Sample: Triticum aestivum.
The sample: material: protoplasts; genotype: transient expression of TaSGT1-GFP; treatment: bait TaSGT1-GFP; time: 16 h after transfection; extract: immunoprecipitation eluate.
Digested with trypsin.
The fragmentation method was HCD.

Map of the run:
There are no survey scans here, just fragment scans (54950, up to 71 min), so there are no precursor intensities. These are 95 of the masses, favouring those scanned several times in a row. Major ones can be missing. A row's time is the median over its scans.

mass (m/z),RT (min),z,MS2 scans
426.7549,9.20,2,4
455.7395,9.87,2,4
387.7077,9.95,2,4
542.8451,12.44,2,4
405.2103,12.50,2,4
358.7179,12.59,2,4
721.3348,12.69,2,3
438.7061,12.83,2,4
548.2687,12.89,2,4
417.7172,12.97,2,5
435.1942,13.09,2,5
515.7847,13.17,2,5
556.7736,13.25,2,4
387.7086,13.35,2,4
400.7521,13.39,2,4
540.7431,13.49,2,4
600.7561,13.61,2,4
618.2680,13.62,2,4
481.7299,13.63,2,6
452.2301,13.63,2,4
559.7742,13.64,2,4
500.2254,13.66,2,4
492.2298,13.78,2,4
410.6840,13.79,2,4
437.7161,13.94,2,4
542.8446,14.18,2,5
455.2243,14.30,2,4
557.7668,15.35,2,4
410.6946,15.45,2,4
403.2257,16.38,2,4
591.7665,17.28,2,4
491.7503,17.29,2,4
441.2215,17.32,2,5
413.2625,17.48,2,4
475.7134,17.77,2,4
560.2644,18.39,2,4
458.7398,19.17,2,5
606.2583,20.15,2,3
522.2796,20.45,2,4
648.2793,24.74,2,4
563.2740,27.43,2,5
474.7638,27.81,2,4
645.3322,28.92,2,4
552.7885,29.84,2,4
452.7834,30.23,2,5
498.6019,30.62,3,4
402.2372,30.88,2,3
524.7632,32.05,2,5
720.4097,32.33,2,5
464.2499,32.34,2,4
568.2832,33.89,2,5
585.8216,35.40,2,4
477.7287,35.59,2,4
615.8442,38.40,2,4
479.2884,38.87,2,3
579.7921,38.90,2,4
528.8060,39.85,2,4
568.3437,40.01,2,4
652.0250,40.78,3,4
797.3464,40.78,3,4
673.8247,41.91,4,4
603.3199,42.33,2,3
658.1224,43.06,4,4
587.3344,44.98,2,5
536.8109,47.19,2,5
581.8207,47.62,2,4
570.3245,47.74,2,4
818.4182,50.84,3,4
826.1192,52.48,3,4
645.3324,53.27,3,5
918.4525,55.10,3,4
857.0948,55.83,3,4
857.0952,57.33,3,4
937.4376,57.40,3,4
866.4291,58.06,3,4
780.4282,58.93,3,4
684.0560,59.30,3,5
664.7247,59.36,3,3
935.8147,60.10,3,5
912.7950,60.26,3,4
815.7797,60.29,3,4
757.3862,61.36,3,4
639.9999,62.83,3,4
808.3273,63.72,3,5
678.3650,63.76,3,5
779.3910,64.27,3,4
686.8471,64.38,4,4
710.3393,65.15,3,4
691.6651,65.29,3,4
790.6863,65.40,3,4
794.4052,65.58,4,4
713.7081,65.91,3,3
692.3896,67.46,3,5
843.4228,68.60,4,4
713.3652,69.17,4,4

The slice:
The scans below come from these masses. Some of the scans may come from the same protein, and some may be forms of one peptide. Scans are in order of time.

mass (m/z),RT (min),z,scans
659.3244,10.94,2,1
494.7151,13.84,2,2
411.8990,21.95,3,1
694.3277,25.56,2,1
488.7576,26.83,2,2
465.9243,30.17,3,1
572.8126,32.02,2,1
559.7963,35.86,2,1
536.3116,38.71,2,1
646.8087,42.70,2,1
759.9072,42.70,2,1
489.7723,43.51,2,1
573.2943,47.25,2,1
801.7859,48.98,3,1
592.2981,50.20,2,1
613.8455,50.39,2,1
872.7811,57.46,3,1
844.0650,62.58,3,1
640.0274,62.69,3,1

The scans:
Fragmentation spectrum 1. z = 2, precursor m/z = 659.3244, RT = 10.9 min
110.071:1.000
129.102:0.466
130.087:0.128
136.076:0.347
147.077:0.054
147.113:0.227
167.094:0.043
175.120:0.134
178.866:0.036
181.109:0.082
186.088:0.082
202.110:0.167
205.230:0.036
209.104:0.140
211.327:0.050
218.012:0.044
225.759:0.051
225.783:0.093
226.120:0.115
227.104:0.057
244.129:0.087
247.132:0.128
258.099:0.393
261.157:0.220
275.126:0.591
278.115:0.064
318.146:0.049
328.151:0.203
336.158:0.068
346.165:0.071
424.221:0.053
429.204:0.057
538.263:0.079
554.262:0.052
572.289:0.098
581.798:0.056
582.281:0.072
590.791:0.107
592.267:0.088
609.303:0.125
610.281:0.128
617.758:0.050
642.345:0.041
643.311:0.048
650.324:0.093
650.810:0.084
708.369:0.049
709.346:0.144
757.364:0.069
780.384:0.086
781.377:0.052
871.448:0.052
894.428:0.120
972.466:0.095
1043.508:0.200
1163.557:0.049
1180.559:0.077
Interpreted peaks:
- 147.11: y1 +K
- 261.16: y2 +N
- 424.22: y3 +Y
- 538.26: y4 +N
- 609.30: y5 +A
- 708.37: y6 +V
- 871.45: y7 +Y
- 972.47: y8 +T
- 1043.51: y9 +A
- 1180.56: y10 +H
- 590.79: y10²⁺
- 275.13: b2 +HH
- 346.17: b3 +A
- 610.28: b5 +TY
- 709.35: b6 +V
- 780.38: b7 +A
- 894.43: b8 +N
- 129.10: y1-H2O
- 130.09: y1-NH3
- 244.13: y2-NH3
- 1163.56: y10-NH3
- 582.28: y10-NH3²⁺
- 328.15: b3-H2O
- 429.20: b4-H2O
- 592.27: b5-H2O
- 247.13: a2
- 650.32: prec-H2O²⁺
- 650.81: prec-NH3²⁺
- 181.11: internal HA-CO
- 186.09: internal AN
- 209.10: internal HA
- 278.12: internal NY
- 318.15: internal ATY-H2O
- 336.16: internal ATY
- 110.07: H immonium
- 136.08: Y immonium
Sequence: HHATYVANYNK
Confidence in the match: 0.90
Alternative assignments: none in contention
From: Superoxide dismutase (SOD3.1, A0A3B6DMI1)

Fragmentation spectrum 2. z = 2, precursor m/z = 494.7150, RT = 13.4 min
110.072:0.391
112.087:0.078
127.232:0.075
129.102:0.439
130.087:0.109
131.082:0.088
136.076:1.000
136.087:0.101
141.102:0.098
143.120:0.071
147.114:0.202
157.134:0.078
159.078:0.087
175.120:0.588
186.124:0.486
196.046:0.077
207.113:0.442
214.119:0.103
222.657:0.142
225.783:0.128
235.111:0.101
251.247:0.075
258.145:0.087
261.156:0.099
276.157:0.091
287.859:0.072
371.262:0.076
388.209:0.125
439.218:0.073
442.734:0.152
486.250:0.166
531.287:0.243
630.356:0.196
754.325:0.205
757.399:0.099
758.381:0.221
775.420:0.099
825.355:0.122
Interpreted peaks:
- 147.11: y1 +K
- 276.16: y2 +E
- 439.22: y3 +Y
- 754.33: y6 +GEE
- 825.36: y7 +A
- 235.11: b2 +YA
- 129.10: y1-H2O
- 130.09: y1-NH3
- 258.15: y2-H2O
- 207.11: a2
- 136.08: Y immonium
Sequence: YAGEEYEK
Confidence in the match: 0.98
Alternative assignments: none in contention
From: Superoxide dismutase (SOD3.1, A0A3B6DMI1)

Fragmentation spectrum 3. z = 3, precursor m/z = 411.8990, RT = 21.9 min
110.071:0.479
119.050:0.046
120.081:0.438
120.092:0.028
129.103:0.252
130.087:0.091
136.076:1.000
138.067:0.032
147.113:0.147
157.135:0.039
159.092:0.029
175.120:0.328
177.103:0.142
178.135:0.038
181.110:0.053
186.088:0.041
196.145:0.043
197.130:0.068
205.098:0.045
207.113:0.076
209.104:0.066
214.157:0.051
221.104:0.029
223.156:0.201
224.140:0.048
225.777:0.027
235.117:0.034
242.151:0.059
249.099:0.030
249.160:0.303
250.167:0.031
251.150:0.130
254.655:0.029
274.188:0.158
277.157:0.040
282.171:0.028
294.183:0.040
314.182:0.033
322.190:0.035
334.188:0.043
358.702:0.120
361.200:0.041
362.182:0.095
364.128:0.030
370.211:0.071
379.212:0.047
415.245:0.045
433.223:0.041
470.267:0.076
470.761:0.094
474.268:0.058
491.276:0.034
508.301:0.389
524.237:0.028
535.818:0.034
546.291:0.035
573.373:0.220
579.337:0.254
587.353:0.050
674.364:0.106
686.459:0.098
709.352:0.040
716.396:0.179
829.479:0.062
Interpreted peaks:
- 175.12: y1 +R
- 274.19: y2 +V
- 508.30: y4 +PH
- 254.66: y4²⁺
- 579.34: y5 +A
- 716.40: y6 +H
- 358.70: y6²⁺
- 829.48: y7 +L
- 415.25: y7²⁺
- 535.82: y9²⁺ +IQ
- 277.16: b2 +YI
- 491.28: y4-NH3
- 470.76: y8-NH3²⁺
- 249.16: a2
- 181.11: internal HA-CO
- 209.10: internal HA
- 214.16: internal IQ-CO
- 223.16: internal LH-CO
- 235.12: internal PH
- 242.15: internal IQ
- 251.15: internal LH
- 322.19: internal LHA
- 334.19: internal PHV
- 379.21: internal QLH
- 110.07: H immonium
- 136.08: Y immonium
Sequence: YIQLHAPHVR
Confidence in the match: 0.99
Alternative assignments: none in contention
From: Glycosyltransferase (LOC123104663, A0A3B6KKD4)

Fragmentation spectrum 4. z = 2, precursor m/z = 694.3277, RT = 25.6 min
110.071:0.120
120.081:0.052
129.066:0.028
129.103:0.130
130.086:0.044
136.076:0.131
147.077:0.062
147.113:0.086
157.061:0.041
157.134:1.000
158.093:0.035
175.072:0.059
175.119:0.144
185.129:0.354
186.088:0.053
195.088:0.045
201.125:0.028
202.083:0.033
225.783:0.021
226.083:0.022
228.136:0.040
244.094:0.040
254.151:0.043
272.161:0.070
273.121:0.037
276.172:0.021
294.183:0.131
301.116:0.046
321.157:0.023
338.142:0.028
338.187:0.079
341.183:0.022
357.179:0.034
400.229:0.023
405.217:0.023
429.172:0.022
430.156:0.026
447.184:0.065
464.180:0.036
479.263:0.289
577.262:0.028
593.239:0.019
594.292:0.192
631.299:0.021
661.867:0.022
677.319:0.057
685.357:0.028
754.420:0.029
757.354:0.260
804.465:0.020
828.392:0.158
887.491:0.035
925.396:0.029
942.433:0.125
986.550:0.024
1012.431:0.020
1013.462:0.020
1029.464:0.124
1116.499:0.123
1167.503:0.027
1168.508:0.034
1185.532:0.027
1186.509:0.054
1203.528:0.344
Interpreted peaks:
- 147.11: y1 +K
- 294.18: y2 +F
- 479.26: y4 +GQ
- 594.29: y5 +D
- 757.35: y6 +Y
- 828.39: y7 +A
- 942.43: y8 +N
- 1029.46: y9 +S
- 1116.50: y10 +S
- 1203.53: y11 +S
- 185.13: b2 +AI
- 272.16: b3 +S
- 631.30: b7
- 129.10: y1-H2O
- 130.09: y1-NH3
- 276.17: y2-H2O
- 405.22: y3-NH3
- 577.26: y5-NH3
- 1012.43: y9-NH3
- 1186.51: y11-NH3
- 254.15: b3-H2O
- 341.18: b4-H2O
- 157.13: a2
- 147.08: internal SS-CO
- 157.06: internal SS-H2O
- 158.09: internal NA-CO
- 175.07: internal SS
- 186.09: internal NA
- 201.13: internal IS
- 202.08: internal SN
- 273.12: internal SNA
- 301.12: internal DGQ
- 464.18: internal NAYD
- 120.08: F immonium
- 136.08: Y immonium
Sequence: AISSSNAYDGQFK
Confidence in the match: 0.99
Alternative assignments: none in contention
From: Transaldolase (LOC123072083, A0A9R1JWR9)

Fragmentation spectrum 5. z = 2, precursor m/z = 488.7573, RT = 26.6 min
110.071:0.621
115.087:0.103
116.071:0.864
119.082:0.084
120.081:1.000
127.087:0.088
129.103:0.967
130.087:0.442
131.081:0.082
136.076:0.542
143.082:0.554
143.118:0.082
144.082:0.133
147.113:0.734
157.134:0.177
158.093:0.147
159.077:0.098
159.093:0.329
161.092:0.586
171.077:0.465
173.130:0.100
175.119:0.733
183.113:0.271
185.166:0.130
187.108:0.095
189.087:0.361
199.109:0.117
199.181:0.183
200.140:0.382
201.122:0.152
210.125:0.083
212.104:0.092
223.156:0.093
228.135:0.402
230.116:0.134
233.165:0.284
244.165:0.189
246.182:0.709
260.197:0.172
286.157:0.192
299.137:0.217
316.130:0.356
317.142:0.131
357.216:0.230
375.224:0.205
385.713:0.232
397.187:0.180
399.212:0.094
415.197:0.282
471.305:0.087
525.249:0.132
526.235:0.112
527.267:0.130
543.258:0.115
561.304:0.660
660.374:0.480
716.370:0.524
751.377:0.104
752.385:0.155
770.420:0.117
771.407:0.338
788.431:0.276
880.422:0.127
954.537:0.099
Interpreted peaks:
- 147.11: y1 +K
- 246.18: y2 +V
- 375.22: y3 +E
- 561.30: y4 +W
- 660.37: y5 +V
- 788.43: y6 +Q
- 189.09: b2 +ST
- 317.14: b3 +Q
- 129.10: y1-H2O
- 130.09: y1-NH3
- 357.22: y3-H2O
- 770.42: y6-H2O
- 771.41: y6-NH3
- 385.71: y6-H2O²⁺
- 171.08: b2-H2O
- 299.14: b3-H2O
- 161.09: a2
- 397.19: internal VWE-H2O
- 415.20: internal VWE
- 543.26: internal QVWE
- 159.09: W immonium
Sequence: STQVWEVK
Confidence in the match: 0.99
Alternative assignments: none in contention
From: Thioesterase domain-containing protein (CFC21_063787, A0A9R1KJG9)

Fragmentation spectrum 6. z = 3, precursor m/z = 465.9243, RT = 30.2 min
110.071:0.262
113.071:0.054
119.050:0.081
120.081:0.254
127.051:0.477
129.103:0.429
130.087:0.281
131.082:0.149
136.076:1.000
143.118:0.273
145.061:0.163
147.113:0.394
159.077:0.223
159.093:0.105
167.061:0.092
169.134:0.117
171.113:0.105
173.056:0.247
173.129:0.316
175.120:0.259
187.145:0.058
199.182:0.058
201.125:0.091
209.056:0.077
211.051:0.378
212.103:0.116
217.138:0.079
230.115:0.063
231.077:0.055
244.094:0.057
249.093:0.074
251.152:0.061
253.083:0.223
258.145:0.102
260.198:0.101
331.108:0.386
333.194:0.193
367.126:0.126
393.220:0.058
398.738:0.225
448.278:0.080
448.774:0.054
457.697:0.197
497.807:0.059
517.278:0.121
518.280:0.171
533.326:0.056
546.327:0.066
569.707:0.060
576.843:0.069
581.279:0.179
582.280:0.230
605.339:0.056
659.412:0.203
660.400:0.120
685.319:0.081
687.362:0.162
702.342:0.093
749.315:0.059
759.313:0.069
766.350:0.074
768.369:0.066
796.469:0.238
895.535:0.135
Interpreted peaks:
- 147.11: y1 +K
- 260.20: y2 +I
- 546.33: y5 +QSA
- 659.41: y6 +L
- 796.47: y7 +H
- 398.74: y7²⁺
- 895.54: y8 +V
- 497.81: y9²⁺ +V
- 533.33: y10²⁺ +A
- 576.84: y11²⁺ +S
- 173.06: b2 +GD
- 244.09: b3 +A
- 129.10: y1-H2O
- 130.09: y1-NH3
- 201.13: y4-NH3²⁺
- 145.06: a2
- 212.10: internal ASA-H2O
- 230.12: internal ASA
- 258.15: internal SAV
- 110.07: H immonium
Sequence: GDASAVVHLQSAIK
Confidence in the match: 0.99
Alternative assignments: none in contention
From: Superoxide dismutase (SOD3.1, A0A3B6DMI1)

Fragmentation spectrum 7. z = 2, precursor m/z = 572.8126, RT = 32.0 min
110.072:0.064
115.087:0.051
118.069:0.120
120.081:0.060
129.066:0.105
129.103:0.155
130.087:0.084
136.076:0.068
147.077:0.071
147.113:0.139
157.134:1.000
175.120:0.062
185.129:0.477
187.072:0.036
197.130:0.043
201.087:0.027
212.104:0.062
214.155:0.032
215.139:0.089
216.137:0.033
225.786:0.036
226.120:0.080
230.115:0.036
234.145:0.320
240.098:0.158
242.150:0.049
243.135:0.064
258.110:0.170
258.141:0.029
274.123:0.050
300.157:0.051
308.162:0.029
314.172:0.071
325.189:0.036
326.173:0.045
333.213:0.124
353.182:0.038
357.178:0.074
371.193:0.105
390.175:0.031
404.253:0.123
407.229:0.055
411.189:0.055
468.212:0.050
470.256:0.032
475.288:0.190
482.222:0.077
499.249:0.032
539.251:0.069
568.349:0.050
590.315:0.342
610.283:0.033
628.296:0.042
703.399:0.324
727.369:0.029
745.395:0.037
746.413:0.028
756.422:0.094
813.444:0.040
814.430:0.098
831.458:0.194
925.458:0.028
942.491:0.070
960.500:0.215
Interpreted peaks:
- 147.11: y1 +K
- 234.15: y2 +S
- 333.21: y3 +V
- 404.25: y4 +A
- 475.29: y5 +A
- 590.32: y6 +D
- 703.40: y7 +L
- 831.46: y8 +Q
- 960.50: y9 +E
- 185.13: b2 +AL
- 314.17: b3 +E
- 129.10: y1-H2O
- 130.09: y1-NH3
- 216.14: y2-H2O
- 813.44: y8-H2O
- 814.43: y8-NH3
- 407.23: y8-H2O²⁺
- 942.49: y9-H2O
- 157.13: a2
- 187.07: internal DA
- 214.16: internal QL-CO
- 215.14: internal LE-CO
- 230.12: internal EQ-CO
- 240.10: internal EQ-H2O
- 242.15: internal QL
- 243.14: internal LE
- 258.11: internal EQ
- 300.16: internal LDA
- 353.18: internal LEQ-H2O
- 357.18: internal QLD
- 371.19: internal LEQ
Sequence: ALEQLDAAVSK
Confidence in the match: 0.99
Alternative assignments: none in contention
From: Superoxide dismutase (SOD3.1, A0A3B6DMI1)

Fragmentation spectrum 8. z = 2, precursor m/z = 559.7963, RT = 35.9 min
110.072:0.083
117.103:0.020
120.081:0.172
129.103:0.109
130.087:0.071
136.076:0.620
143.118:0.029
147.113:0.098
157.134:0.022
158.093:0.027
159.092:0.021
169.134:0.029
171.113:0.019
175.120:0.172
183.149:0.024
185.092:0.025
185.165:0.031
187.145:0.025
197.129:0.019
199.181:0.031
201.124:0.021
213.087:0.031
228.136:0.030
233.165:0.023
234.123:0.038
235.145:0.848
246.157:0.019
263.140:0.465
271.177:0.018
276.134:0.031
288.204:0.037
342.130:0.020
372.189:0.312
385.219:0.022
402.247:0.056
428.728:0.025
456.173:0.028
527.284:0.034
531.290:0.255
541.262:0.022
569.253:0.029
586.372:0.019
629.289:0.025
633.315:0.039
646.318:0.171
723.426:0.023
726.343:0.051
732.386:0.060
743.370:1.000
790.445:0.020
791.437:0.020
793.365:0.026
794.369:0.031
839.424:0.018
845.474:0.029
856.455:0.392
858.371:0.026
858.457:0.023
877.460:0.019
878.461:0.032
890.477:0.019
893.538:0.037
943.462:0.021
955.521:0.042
Interpreted peaks:
- 175.12: y1 +R
- 288.20: y2 +L
- 402.25: y3 +N
- 531.29: y4 +E
- 646.32: y5 +D
- 743.37: y6 +P
- 372.19: y6²⁺
- 856.46: y7 +L
- 428.73: y7²⁺
- 955.52: y8 +V
- 263.14: b2 +YV
- 158.09: y1-NH3
- 271.18: y2-NH3
- 385.22: y3-NH3
- 629.29: y5-NH3
- 726.34: y6-NH3
- 839.42: y7-NH3
- 235.15: a2
- 185.09: internal PD-CO
- 213.09: internal PD
- 228.14: internal NL
- 342.13: internal PDE
- 456.17: internal PDEN
- 136.08: Y immonium
Sequence: YVLPDENLR
Confidence in the match: 0.95
Alternative assignments: none in contention

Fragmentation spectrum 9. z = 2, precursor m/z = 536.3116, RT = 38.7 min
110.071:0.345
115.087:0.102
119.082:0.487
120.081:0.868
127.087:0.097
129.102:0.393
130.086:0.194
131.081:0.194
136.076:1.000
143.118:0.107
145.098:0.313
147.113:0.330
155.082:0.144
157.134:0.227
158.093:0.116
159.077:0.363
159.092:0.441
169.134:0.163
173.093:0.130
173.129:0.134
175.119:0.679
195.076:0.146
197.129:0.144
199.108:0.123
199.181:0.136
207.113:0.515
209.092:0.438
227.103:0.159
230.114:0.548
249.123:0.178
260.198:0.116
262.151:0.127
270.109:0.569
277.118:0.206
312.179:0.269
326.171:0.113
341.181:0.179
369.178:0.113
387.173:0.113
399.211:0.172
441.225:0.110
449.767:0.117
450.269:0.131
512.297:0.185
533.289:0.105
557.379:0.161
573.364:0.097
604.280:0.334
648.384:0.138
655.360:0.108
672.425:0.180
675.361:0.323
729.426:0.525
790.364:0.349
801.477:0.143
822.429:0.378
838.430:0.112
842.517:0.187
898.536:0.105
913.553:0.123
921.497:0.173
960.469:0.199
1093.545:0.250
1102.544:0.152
Interpreted peaks:
- 175.12: y1 +R
- 557.38: y5
- 729.43: y7 +GD
- 842.52: y8 +L
- 913.55: y9 +A
- 159.08: b2 +SA
- 230.11: b3 +A
- 158.09: y1-NH3
- 131.08: a2
Sequence: SAALGDVVLAR
Confidence in the match: 0.99
Alternative assignments: none in contention
From: Thioesterase domain-containing protein (CFC21_063787, A0A9R1KJG9)

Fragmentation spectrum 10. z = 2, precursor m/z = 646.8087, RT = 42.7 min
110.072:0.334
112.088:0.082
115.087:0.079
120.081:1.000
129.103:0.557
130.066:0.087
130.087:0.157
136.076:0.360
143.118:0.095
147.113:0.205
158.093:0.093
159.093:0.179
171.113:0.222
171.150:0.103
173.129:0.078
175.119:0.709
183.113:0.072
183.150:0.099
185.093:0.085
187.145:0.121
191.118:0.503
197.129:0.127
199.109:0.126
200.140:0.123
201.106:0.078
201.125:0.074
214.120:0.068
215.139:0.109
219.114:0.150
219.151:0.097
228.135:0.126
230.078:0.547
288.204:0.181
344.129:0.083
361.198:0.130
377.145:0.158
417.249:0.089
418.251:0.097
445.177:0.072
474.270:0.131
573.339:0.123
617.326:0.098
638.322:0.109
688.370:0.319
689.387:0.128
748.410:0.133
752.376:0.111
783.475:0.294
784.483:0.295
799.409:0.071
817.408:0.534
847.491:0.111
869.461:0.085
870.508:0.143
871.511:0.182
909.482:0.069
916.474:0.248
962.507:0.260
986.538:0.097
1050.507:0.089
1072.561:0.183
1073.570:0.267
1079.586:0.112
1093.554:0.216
Interpreted peaks:
- 175.12: y1 +R
- 417.25: y3 +LE
- 617.33: y5 +AE
- 688.37: y6 +A
- 817.41: y7 +E
- 916.47: y8 +V
- 230.08: b2 +DN
- 377.15: b3 +F
- 158.09: y1-NH3
- 112.09: R-NH3 immonium
- 120.08: F immonium
Sequence: DNFVEAAELER
Confidence in the match: 0.99
Alternative assignments: none in contention
From: Glycosyltransferase (LOC123104663, A0A3B6KKD4)
Likely also present: AFSDSPIVGEIR (2+, m/z 645.84): b2 219.11, y2 288.20, y4 474.27, y5 573.34, y7 783.48, y8 870.51, y10 1072.56

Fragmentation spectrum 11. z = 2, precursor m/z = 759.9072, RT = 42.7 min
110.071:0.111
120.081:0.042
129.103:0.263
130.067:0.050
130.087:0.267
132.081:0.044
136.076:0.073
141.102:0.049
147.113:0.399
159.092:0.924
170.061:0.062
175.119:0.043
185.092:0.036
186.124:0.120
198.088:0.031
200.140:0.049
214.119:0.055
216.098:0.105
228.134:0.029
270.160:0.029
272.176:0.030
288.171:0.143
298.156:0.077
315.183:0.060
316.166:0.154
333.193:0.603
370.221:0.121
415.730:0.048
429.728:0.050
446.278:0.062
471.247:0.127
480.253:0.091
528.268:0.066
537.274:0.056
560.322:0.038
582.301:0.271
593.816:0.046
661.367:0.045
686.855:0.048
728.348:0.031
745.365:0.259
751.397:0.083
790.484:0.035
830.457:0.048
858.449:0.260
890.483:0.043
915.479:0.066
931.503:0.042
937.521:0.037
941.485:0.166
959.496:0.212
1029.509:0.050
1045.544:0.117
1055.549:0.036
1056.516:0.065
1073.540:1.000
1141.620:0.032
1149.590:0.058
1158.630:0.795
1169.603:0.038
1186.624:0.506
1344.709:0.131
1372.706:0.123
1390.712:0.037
Interpreted peaks:
- 147.11: y1 +K
- 333.19: y2 +W
- 446.28: y3 +I
- 560.32: y4 +N
- 661.37: y5 +T
- 937.52: y7 +YL
- 1149.59: y9 +PD
- 214.12: b2 +NV
- 370.22: b3 +R
- 582.30: b5 +PD
- 745.37: b6 +Y
- 858.45: b7 +L
- 429.73: b7²⁺
- 959.50: b8 +T
- 480.25: b8²⁺
- 1073.54: b9 +N
- 537.27: b9²⁺
- 1186.62: b10 +I
- 593.82: b10²⁺
- 1372.71: b11 +W
- 686.86: b11²⁺
- 129.10: y1-H2O
- 130.09: y1-NH3
- 315.18: y2-H2O
- 316.17: y2-NH3
- 941.49: b8-H2O
- 471.25: b8-H2O²⁺
- 1056.52: b9-NH3
- 528.27: b9-H2O²⁺
- 1169.60: b10-NH3
- 186.12: a2
- 830.46: a7
- 931.50: a8
- 1045.54: a9
- 1158.63: a10
- 1344.71: a11
- 751.40: prec-NH3²⁺
- 198.09: internal TN-H2O
- 200.14: internal NI-CO
- 216.10: internal TN
- 228.13: internal NI
- 136.08: Y immonium
- 159.09: W immonium
Sequence: NVRPDYLTNIWK
Confidence in the match: 0.99
Alternative assignments: none in contention
From: Superoxide dismutase (SOD3.1, A0A3B6DMI1)

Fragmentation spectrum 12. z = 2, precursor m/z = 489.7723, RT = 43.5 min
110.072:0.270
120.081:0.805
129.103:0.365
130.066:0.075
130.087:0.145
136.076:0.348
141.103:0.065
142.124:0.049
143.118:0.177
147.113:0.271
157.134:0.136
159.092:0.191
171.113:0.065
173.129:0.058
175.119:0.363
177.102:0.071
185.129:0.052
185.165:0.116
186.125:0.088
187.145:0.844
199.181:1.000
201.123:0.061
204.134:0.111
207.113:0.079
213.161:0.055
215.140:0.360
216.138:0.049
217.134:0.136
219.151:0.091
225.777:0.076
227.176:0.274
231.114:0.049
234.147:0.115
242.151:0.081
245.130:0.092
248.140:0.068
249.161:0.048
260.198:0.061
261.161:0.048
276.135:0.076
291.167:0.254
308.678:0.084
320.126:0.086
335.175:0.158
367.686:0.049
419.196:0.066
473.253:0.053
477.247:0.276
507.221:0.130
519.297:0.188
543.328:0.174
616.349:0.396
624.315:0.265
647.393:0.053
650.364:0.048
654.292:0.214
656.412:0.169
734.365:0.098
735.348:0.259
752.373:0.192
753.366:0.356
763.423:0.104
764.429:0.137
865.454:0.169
Interpreted peaks:
- 147.11: y1 +K
- 234.15: y2 +S
- 291.17: y3 +G
- 477.25: y4 +W
- 624.32: y5 +F
- 752.37: y6 +Q
- 865.45: y7 +L
- 227.18: b2 +IL
- 129.10: y1-H2O
- 130.09: y1-NH3
- 216.14: y2-H2O
- 734.37: y6-H2O
- 735.35: y6-NH3
- 367.69: y6-H2O²⁺
- 199.18: a2
- 120.08: F immonium
- 159.09: W immonium
Sequence: ILQFWGSK
Confidence in the match: 0.99
Alternative assignments: none in contention
From: CID domain-containing protein (A0A3B6TK43)

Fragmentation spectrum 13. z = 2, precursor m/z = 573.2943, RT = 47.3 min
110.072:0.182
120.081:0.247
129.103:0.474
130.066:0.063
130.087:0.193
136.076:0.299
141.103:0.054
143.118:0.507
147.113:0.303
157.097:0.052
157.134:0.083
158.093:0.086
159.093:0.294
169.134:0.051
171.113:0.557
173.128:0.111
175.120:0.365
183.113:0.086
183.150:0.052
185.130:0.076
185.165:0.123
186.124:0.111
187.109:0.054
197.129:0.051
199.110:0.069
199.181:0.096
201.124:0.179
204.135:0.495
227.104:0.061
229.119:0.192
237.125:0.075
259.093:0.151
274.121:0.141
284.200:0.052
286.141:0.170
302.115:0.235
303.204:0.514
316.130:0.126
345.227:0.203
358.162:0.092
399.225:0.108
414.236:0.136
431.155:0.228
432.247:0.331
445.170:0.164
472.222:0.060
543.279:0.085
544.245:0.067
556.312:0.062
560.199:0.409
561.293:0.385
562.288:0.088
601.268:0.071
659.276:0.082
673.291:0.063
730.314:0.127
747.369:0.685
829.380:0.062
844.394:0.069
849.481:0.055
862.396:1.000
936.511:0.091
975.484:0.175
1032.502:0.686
Interpreted peaks:
- 147.11: y1 +K
- 204.14: y2 +G
- 303.20: y3 +V
- 432.25: y4 +E
- 561.29: y5 +E
- 747.37: y6 +W
- 862.40: y7 +D
- 975.48: y8 +I
- 1032.50: y9 +G
- 171.11: b2 +LG
- 284.20: b3 +I
- 399.23: b4 +D
- 129.10: y1-H2O
- 130.09: y1-NH3
- 186.12: y2-H2O
- 187.11: y2-NH3
- 414.24: y4-H2O
- 543.28: y5-H2O
- 844.39: y7-H2O
- 143.12: a2
- 157.10: internal VG
- 201.12: internal ID-CO
- 229.12: internal ID
- 259.09: internal EE
- 274.12: internal DW-CO
- 286.14: internal GID
- 302.12: internal DW
- 316.13: internal WE
- 358.16: internal EEV
- 431.16: internal DWE
- 445.17: internal WEE
- 472.22: internal GIDW
- 544.25: internal IDWE
- 560.20: internal DWEE
- 159.09: W immonium
Sequence: LGIDWEEVGK
Confidence in the match: 0.99
Alternative assignments: none in contention
From: Transaldolase (LOC123072083, A0A9R1JWR9)

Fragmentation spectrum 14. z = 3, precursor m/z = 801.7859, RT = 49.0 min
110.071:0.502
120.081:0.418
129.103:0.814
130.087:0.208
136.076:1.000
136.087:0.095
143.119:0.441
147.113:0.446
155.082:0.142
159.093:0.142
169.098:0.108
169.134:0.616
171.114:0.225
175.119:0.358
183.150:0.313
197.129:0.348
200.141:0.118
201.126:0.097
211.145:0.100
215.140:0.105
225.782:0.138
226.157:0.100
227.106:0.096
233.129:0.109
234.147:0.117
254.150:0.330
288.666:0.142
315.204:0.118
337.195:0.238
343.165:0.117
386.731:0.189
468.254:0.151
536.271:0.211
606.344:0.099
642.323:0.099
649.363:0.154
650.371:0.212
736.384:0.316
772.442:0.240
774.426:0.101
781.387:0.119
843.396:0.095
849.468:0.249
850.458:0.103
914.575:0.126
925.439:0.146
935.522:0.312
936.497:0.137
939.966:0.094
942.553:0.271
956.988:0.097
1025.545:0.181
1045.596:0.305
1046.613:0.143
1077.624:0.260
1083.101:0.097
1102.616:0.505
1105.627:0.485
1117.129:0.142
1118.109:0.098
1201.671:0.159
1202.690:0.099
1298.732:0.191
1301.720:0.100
Interpreted peaks:
- 147.11: y1 +K
- 234.15: y2 +S
- 536.27: y6
- 649.36: y7 +L
- 736.38: y8 +S
- 849.47: y9 +L
- 1045.60: y11 +PV
- 1102.62: y12 +G
- 1201.67: y13 +V
- 1298.73: y14 +P
- 1117.13: y23²⁺
- 171.11: b2 +AV
- 942.55: b10
- 1105.63: b11 +Y
- 1202.69: b12 +P
- 1301.72: b13 +V
- 129.10: y1-H2O
- 130.09: y1-NH3
- 143.12: a2
- 1077.62: a11
- 254.15: internal VPG
- 136.08: Y immonium
Sequence: AVPGRPAPPVYPVGPVLSLGSSASK
Confidence in the match: 0.99
Alternative assignments: none in contention
From: Glycosyltransferase (LOC123104663, A0A3B6KKD4)

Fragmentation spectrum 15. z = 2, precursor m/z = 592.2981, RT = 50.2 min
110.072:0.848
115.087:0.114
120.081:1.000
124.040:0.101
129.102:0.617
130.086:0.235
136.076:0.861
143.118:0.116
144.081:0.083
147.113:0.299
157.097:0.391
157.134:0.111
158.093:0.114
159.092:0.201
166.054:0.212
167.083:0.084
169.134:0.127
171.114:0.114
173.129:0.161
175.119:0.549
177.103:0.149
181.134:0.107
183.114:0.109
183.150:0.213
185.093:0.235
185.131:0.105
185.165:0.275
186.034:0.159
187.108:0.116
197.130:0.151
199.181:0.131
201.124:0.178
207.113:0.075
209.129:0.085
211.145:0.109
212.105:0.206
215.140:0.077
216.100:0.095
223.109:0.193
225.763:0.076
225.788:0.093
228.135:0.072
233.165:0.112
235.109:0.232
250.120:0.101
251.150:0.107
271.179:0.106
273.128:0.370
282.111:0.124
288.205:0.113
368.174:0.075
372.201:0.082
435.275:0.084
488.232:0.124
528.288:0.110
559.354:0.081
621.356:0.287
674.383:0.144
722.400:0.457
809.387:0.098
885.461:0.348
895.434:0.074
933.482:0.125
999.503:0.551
Interpreted peaks:
- 175.12: y1 +R
- 288.21: y2 +L
- 435.28: y3 +F
- 621.36: y4 +W
- 722.40: y5 +T
- 885.46: y6 +Y
- 999.50: y7 +N
- 185.09: b2 +SP
- 158.09: y1-NH3
- 271.18: y2-NH3
- 167.08: b2-H2O
- 282.11: b3-NH3
- 157.10: a2
- 212.11: internal PN
- 120.08: F immonium
- 136.08: Y immonium
- 159.09: W immonium
Sequence: SPNYTWFLR
Confidence in the match: 0.99
Alternative assignments: none in contention
From: Glycosyltransferase (LOC123104663, A0A3B6KKD4)

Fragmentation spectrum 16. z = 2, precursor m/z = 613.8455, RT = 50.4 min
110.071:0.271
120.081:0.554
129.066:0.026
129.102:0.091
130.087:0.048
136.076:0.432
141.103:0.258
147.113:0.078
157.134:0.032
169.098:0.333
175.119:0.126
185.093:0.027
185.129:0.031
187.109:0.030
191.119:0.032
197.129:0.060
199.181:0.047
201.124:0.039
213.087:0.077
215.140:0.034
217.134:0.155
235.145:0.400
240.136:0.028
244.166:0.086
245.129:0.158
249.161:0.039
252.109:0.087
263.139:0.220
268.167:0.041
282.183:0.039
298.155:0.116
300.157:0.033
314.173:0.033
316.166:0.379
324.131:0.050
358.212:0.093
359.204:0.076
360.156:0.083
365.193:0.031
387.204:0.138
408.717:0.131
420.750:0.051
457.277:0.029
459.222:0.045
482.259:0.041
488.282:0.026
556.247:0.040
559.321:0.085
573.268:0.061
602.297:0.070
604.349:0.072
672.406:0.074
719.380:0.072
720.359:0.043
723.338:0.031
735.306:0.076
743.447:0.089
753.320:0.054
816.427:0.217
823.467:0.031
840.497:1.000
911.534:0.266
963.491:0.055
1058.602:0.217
Interpreted peaks:
- 175.12: y1 +R
- 488.28: y4 +EAL
- 559.32: y5 +A
- 672.41: y6 +L
- 743.45: y7 +A
- 840.50: y8 +P
- 420.75: y8²⁺
- 911.53: y9 +A
- 1058.60: y10 +F
- 169.10: b2 +AP
- 316.17: b3 +F
- 387.20: b4 +A
- 823.47: y8-NH3
- 298.16: b3-H2O
- 141.10: a2
- 157.13: internal AL-CO
- 185.13: internal AL
- 217.13: internal PF-CO
- 240.14: internal APA
- 245.13: internal PF
- 282.18: internal PAL
- 314.17: internal LAE
- 482.26: internal PALAE
- 120.08: F immonium
Sequence: APFAPALAEALR
Confidence in the match: 0.99
Alternative assignments: none in contention
From: CID domain-containing protein (A0A3B6TK43)

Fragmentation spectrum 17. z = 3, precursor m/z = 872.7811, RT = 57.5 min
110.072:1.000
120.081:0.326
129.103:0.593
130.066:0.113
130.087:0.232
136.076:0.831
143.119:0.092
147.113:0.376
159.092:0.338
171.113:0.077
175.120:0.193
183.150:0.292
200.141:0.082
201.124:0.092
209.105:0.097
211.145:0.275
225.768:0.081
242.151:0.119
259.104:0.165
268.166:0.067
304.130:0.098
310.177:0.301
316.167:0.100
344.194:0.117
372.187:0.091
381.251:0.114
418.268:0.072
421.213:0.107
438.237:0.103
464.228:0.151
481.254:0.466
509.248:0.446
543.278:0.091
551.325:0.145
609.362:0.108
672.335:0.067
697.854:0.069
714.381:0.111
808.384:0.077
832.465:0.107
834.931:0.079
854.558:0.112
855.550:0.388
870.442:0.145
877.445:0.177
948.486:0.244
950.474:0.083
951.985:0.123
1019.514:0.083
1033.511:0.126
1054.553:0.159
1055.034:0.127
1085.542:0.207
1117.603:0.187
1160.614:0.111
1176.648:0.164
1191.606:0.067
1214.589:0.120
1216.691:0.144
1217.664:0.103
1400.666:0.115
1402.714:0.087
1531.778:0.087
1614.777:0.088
Interpreted peaks:
- 147.11: y1 +K
- 310.18: y2 +Y
- 438.24: y3 +Q
- 551.33: y4 +L
- 714.38: y5 +Y
- 877.45: y6 +Y
- 948.49: y7 +A
- 1085.54: y8 +H
- 543.28: y8²⁺
- 1214.59: y9 +E
- 1400.67: y10 +W
- 1614.78: y12 +DV
- 1054.55: y17²⁺
- 259.10: b3 +GSN
- 372.19: b4 +L
- 509.25: b5 +H
- 832.47: b8 +PLL
- 1117.60: b11 +GID
- 1216.69: b12 +V
- 1531.78: b14 +WE
- 834.93: b15²⁺ +H
- 870.44: b16²⁺ +A
- 951.99: b17²⁺ +Y
- 1033.51: b18²⁺ +Y
- 129.10: y1-H2O
- 130.09: y1-NH3
- 421.21: y3-NH3
- 344.19: a4
- 481.25: a5
- 143.12: internal LG-CO
- 171.11: internal LG
- 183.15: internal PL-CO
- 209.11: internal HA
- 211.15: internal PL
- 242.15: internal LQ
- 381.25: internal PLLG
- 609.36: internal PLLGID
- 110.07: H immonium
- 136.08: Y immonium
- 159.09: W immonium
Sequence: GSNLHPLLGIDVWEHAYYLQYK
Confidence in the match: 0.99
Alternative assignments: none in contention
From: Superoxide dismutase (SOD3.1, A0A3B6DMI1)

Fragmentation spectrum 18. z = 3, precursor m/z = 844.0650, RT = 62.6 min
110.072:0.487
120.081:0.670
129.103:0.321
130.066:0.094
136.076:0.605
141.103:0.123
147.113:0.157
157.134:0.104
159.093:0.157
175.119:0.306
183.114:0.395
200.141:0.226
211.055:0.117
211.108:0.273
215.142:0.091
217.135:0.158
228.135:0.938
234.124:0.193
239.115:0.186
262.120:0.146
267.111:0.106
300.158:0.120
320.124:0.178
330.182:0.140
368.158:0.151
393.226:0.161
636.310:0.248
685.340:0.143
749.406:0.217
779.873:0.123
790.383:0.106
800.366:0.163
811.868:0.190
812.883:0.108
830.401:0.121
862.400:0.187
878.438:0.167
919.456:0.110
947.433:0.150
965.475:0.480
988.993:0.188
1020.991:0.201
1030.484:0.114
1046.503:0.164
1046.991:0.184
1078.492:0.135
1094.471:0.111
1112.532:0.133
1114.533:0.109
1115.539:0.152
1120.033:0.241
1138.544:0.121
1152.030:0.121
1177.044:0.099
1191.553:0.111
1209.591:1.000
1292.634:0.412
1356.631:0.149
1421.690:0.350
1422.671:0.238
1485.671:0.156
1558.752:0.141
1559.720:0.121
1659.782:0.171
Interpreted peaks:
- 175.12: y1 +R
- 393.23: y3 +AF
- 636.31: y5 +NE
- 749.41: y6 +I
- 878.44: y7 +E
- 965.48: y8 +S
- 1112.53: y9 +F
- 1209.59: y10 +P
- 1356.63: y11 +M[+15.9949]
- 1485.67: y12 +E
- 811.87: y13²⁺ +H
- 862.40: y14²⁺ +T
- 1020.99: y17²⁺ +GFI
- 1078.49: y18²⁺ +D
- 1152.03: y19²⁺ +F
- 228.14: b2 +IN
- 1292.63: y11-CH4SO
- 779.87: y13-CH4SO²⁺
- 1659.78: y14-CH4SO
- 1120.03: y19-CH4SO²⁺
- 211.11: b2-NH3
- 790.38: b7-NH3
- 200.14: a2
- 215.14: internal IT
- 234.12: internal NF-CO
- 239.12: internal TH
- 262.12: internal NF
- 267.11: internal HE
- 320.12: internal FDG
- 368.16: internal THE
- 110.07: H immonium
- 120.08: F immonium
Sequence: INFDGFITHEM[+15.9949]PFSEINEAFR
Confidence in the match: 0.99
Alternative assignments: none in contention
From: Enoyl reductase (ER) domain-containing protein (CFC21_005294, A0A9R1D9I1)

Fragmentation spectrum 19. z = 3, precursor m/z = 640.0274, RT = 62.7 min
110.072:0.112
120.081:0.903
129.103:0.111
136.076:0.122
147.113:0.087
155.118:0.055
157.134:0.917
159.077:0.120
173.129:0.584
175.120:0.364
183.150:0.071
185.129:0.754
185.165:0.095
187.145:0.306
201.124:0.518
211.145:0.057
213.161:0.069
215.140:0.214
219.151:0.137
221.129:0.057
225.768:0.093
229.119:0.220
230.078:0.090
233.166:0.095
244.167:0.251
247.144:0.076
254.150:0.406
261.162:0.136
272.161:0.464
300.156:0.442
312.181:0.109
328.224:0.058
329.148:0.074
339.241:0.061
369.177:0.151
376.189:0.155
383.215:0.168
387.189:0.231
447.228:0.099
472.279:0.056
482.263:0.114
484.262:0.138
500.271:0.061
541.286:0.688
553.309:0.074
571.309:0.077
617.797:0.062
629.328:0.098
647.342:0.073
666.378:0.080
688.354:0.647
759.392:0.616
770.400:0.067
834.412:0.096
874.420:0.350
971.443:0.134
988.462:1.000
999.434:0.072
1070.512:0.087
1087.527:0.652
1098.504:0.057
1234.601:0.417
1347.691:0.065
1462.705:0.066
Interpreted peaks: -
Sequence: no reliable match
Part of the spectrum fits: LASLADLFVNDAFGTAHR (3+, m/z 640.00): y1 175.12, b2 185.13, b3 272.16, y3 383.22, y4 484.26, y5 541.29, b6 571.31, y6 688.35, y7 759.39, y8 874.42, y9 988.46, y10 1087.53, y11 1234.60, y13 1462.71

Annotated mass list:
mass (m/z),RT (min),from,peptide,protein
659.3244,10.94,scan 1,HHATYVANYNK,SOD3.1
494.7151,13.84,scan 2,YAGEEYEK,SOD3.1
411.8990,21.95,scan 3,YIQLHAPHVR,Glycosyltransferase (A0A3B6KKD4)
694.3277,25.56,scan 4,AISSSNAYDGQFK,Transaldolase (A0A9R1JWR9)
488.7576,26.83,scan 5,STQVWEVK,Thioesterase domain-containing protein (A0A9R1KJG9)
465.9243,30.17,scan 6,GDASAVVHLQSAIK,SOD3.1
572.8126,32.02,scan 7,ALEQLDAAVSK,SOD3.1
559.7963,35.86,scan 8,YVLPDENLR,-
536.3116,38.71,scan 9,SAALGDVVLAR,Thioesterase domain-containing protein (A0A9R1KJG9)
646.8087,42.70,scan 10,DNFVEAAELER,Glycosyltransferase (A0A3B6KKD4)
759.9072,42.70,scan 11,NVRPDYLTNIWK,SOD3.1
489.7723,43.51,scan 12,ILQFWGSK,CID domain-containing protein (A0A3B6TK43)
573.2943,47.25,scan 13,LGIDWEEVGK,Transaldolase (A0A9R1JWR9)
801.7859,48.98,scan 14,AVPGRPAPPVYPVGPVLSLGSSASK,Glycosyltransferase (A0A3B6KKD4)
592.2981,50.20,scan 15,SPNYTWFLR,Glycosyltransferase (A0A3B6KKD4)
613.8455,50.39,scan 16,APFAPALAEALR,CID domain-containing protein (A0A3B6TK43)
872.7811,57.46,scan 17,GSNLHPLLGIDVWEHAYYLQYK,SOD3.1
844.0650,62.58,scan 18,INFDGFITHEM[+15.9949]PFSEINEAFR,Enoyl reductase (ER) domain-containing protein (A0A9R1D9I1)
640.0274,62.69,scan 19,not assigned,-

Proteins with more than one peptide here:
- Scans 1, 2, 6, 7, 11 and 17: 6 peptides of Superoxide dismutase (SOD3.1, A0A3B6DMI1). These scans cover residues 59-94, 182-215 and 221-228 of its 231 residues.
- Scans 3, 10, 14 and 15: 4 peptides of Glycosyltransferase (LOC123104663, A0A3B6KKD4). These scans cover residues 94-103, 193-201, 233-257 and 427-437 of its 491 residues.
- Scans 4 and 13: 2 peptides of Transaldolase (LOC123072083, A0A9R1JWR9). These scans cover residues 113-125 and 388-397 of its 431 residues.
- Scans 5 and 9: 2 peptides of Thioesterase domain-containing protein (CFC21_063787, A0A9R1KJG9). These scans cover residues 91-101 and 110-117 of its 177 residues.
- Scans 12 and 16: 2 peptides of CID domain-containing protein (A0A3B6TK43). These scans cover residues 265-276 and 347-354 of its 626 residues.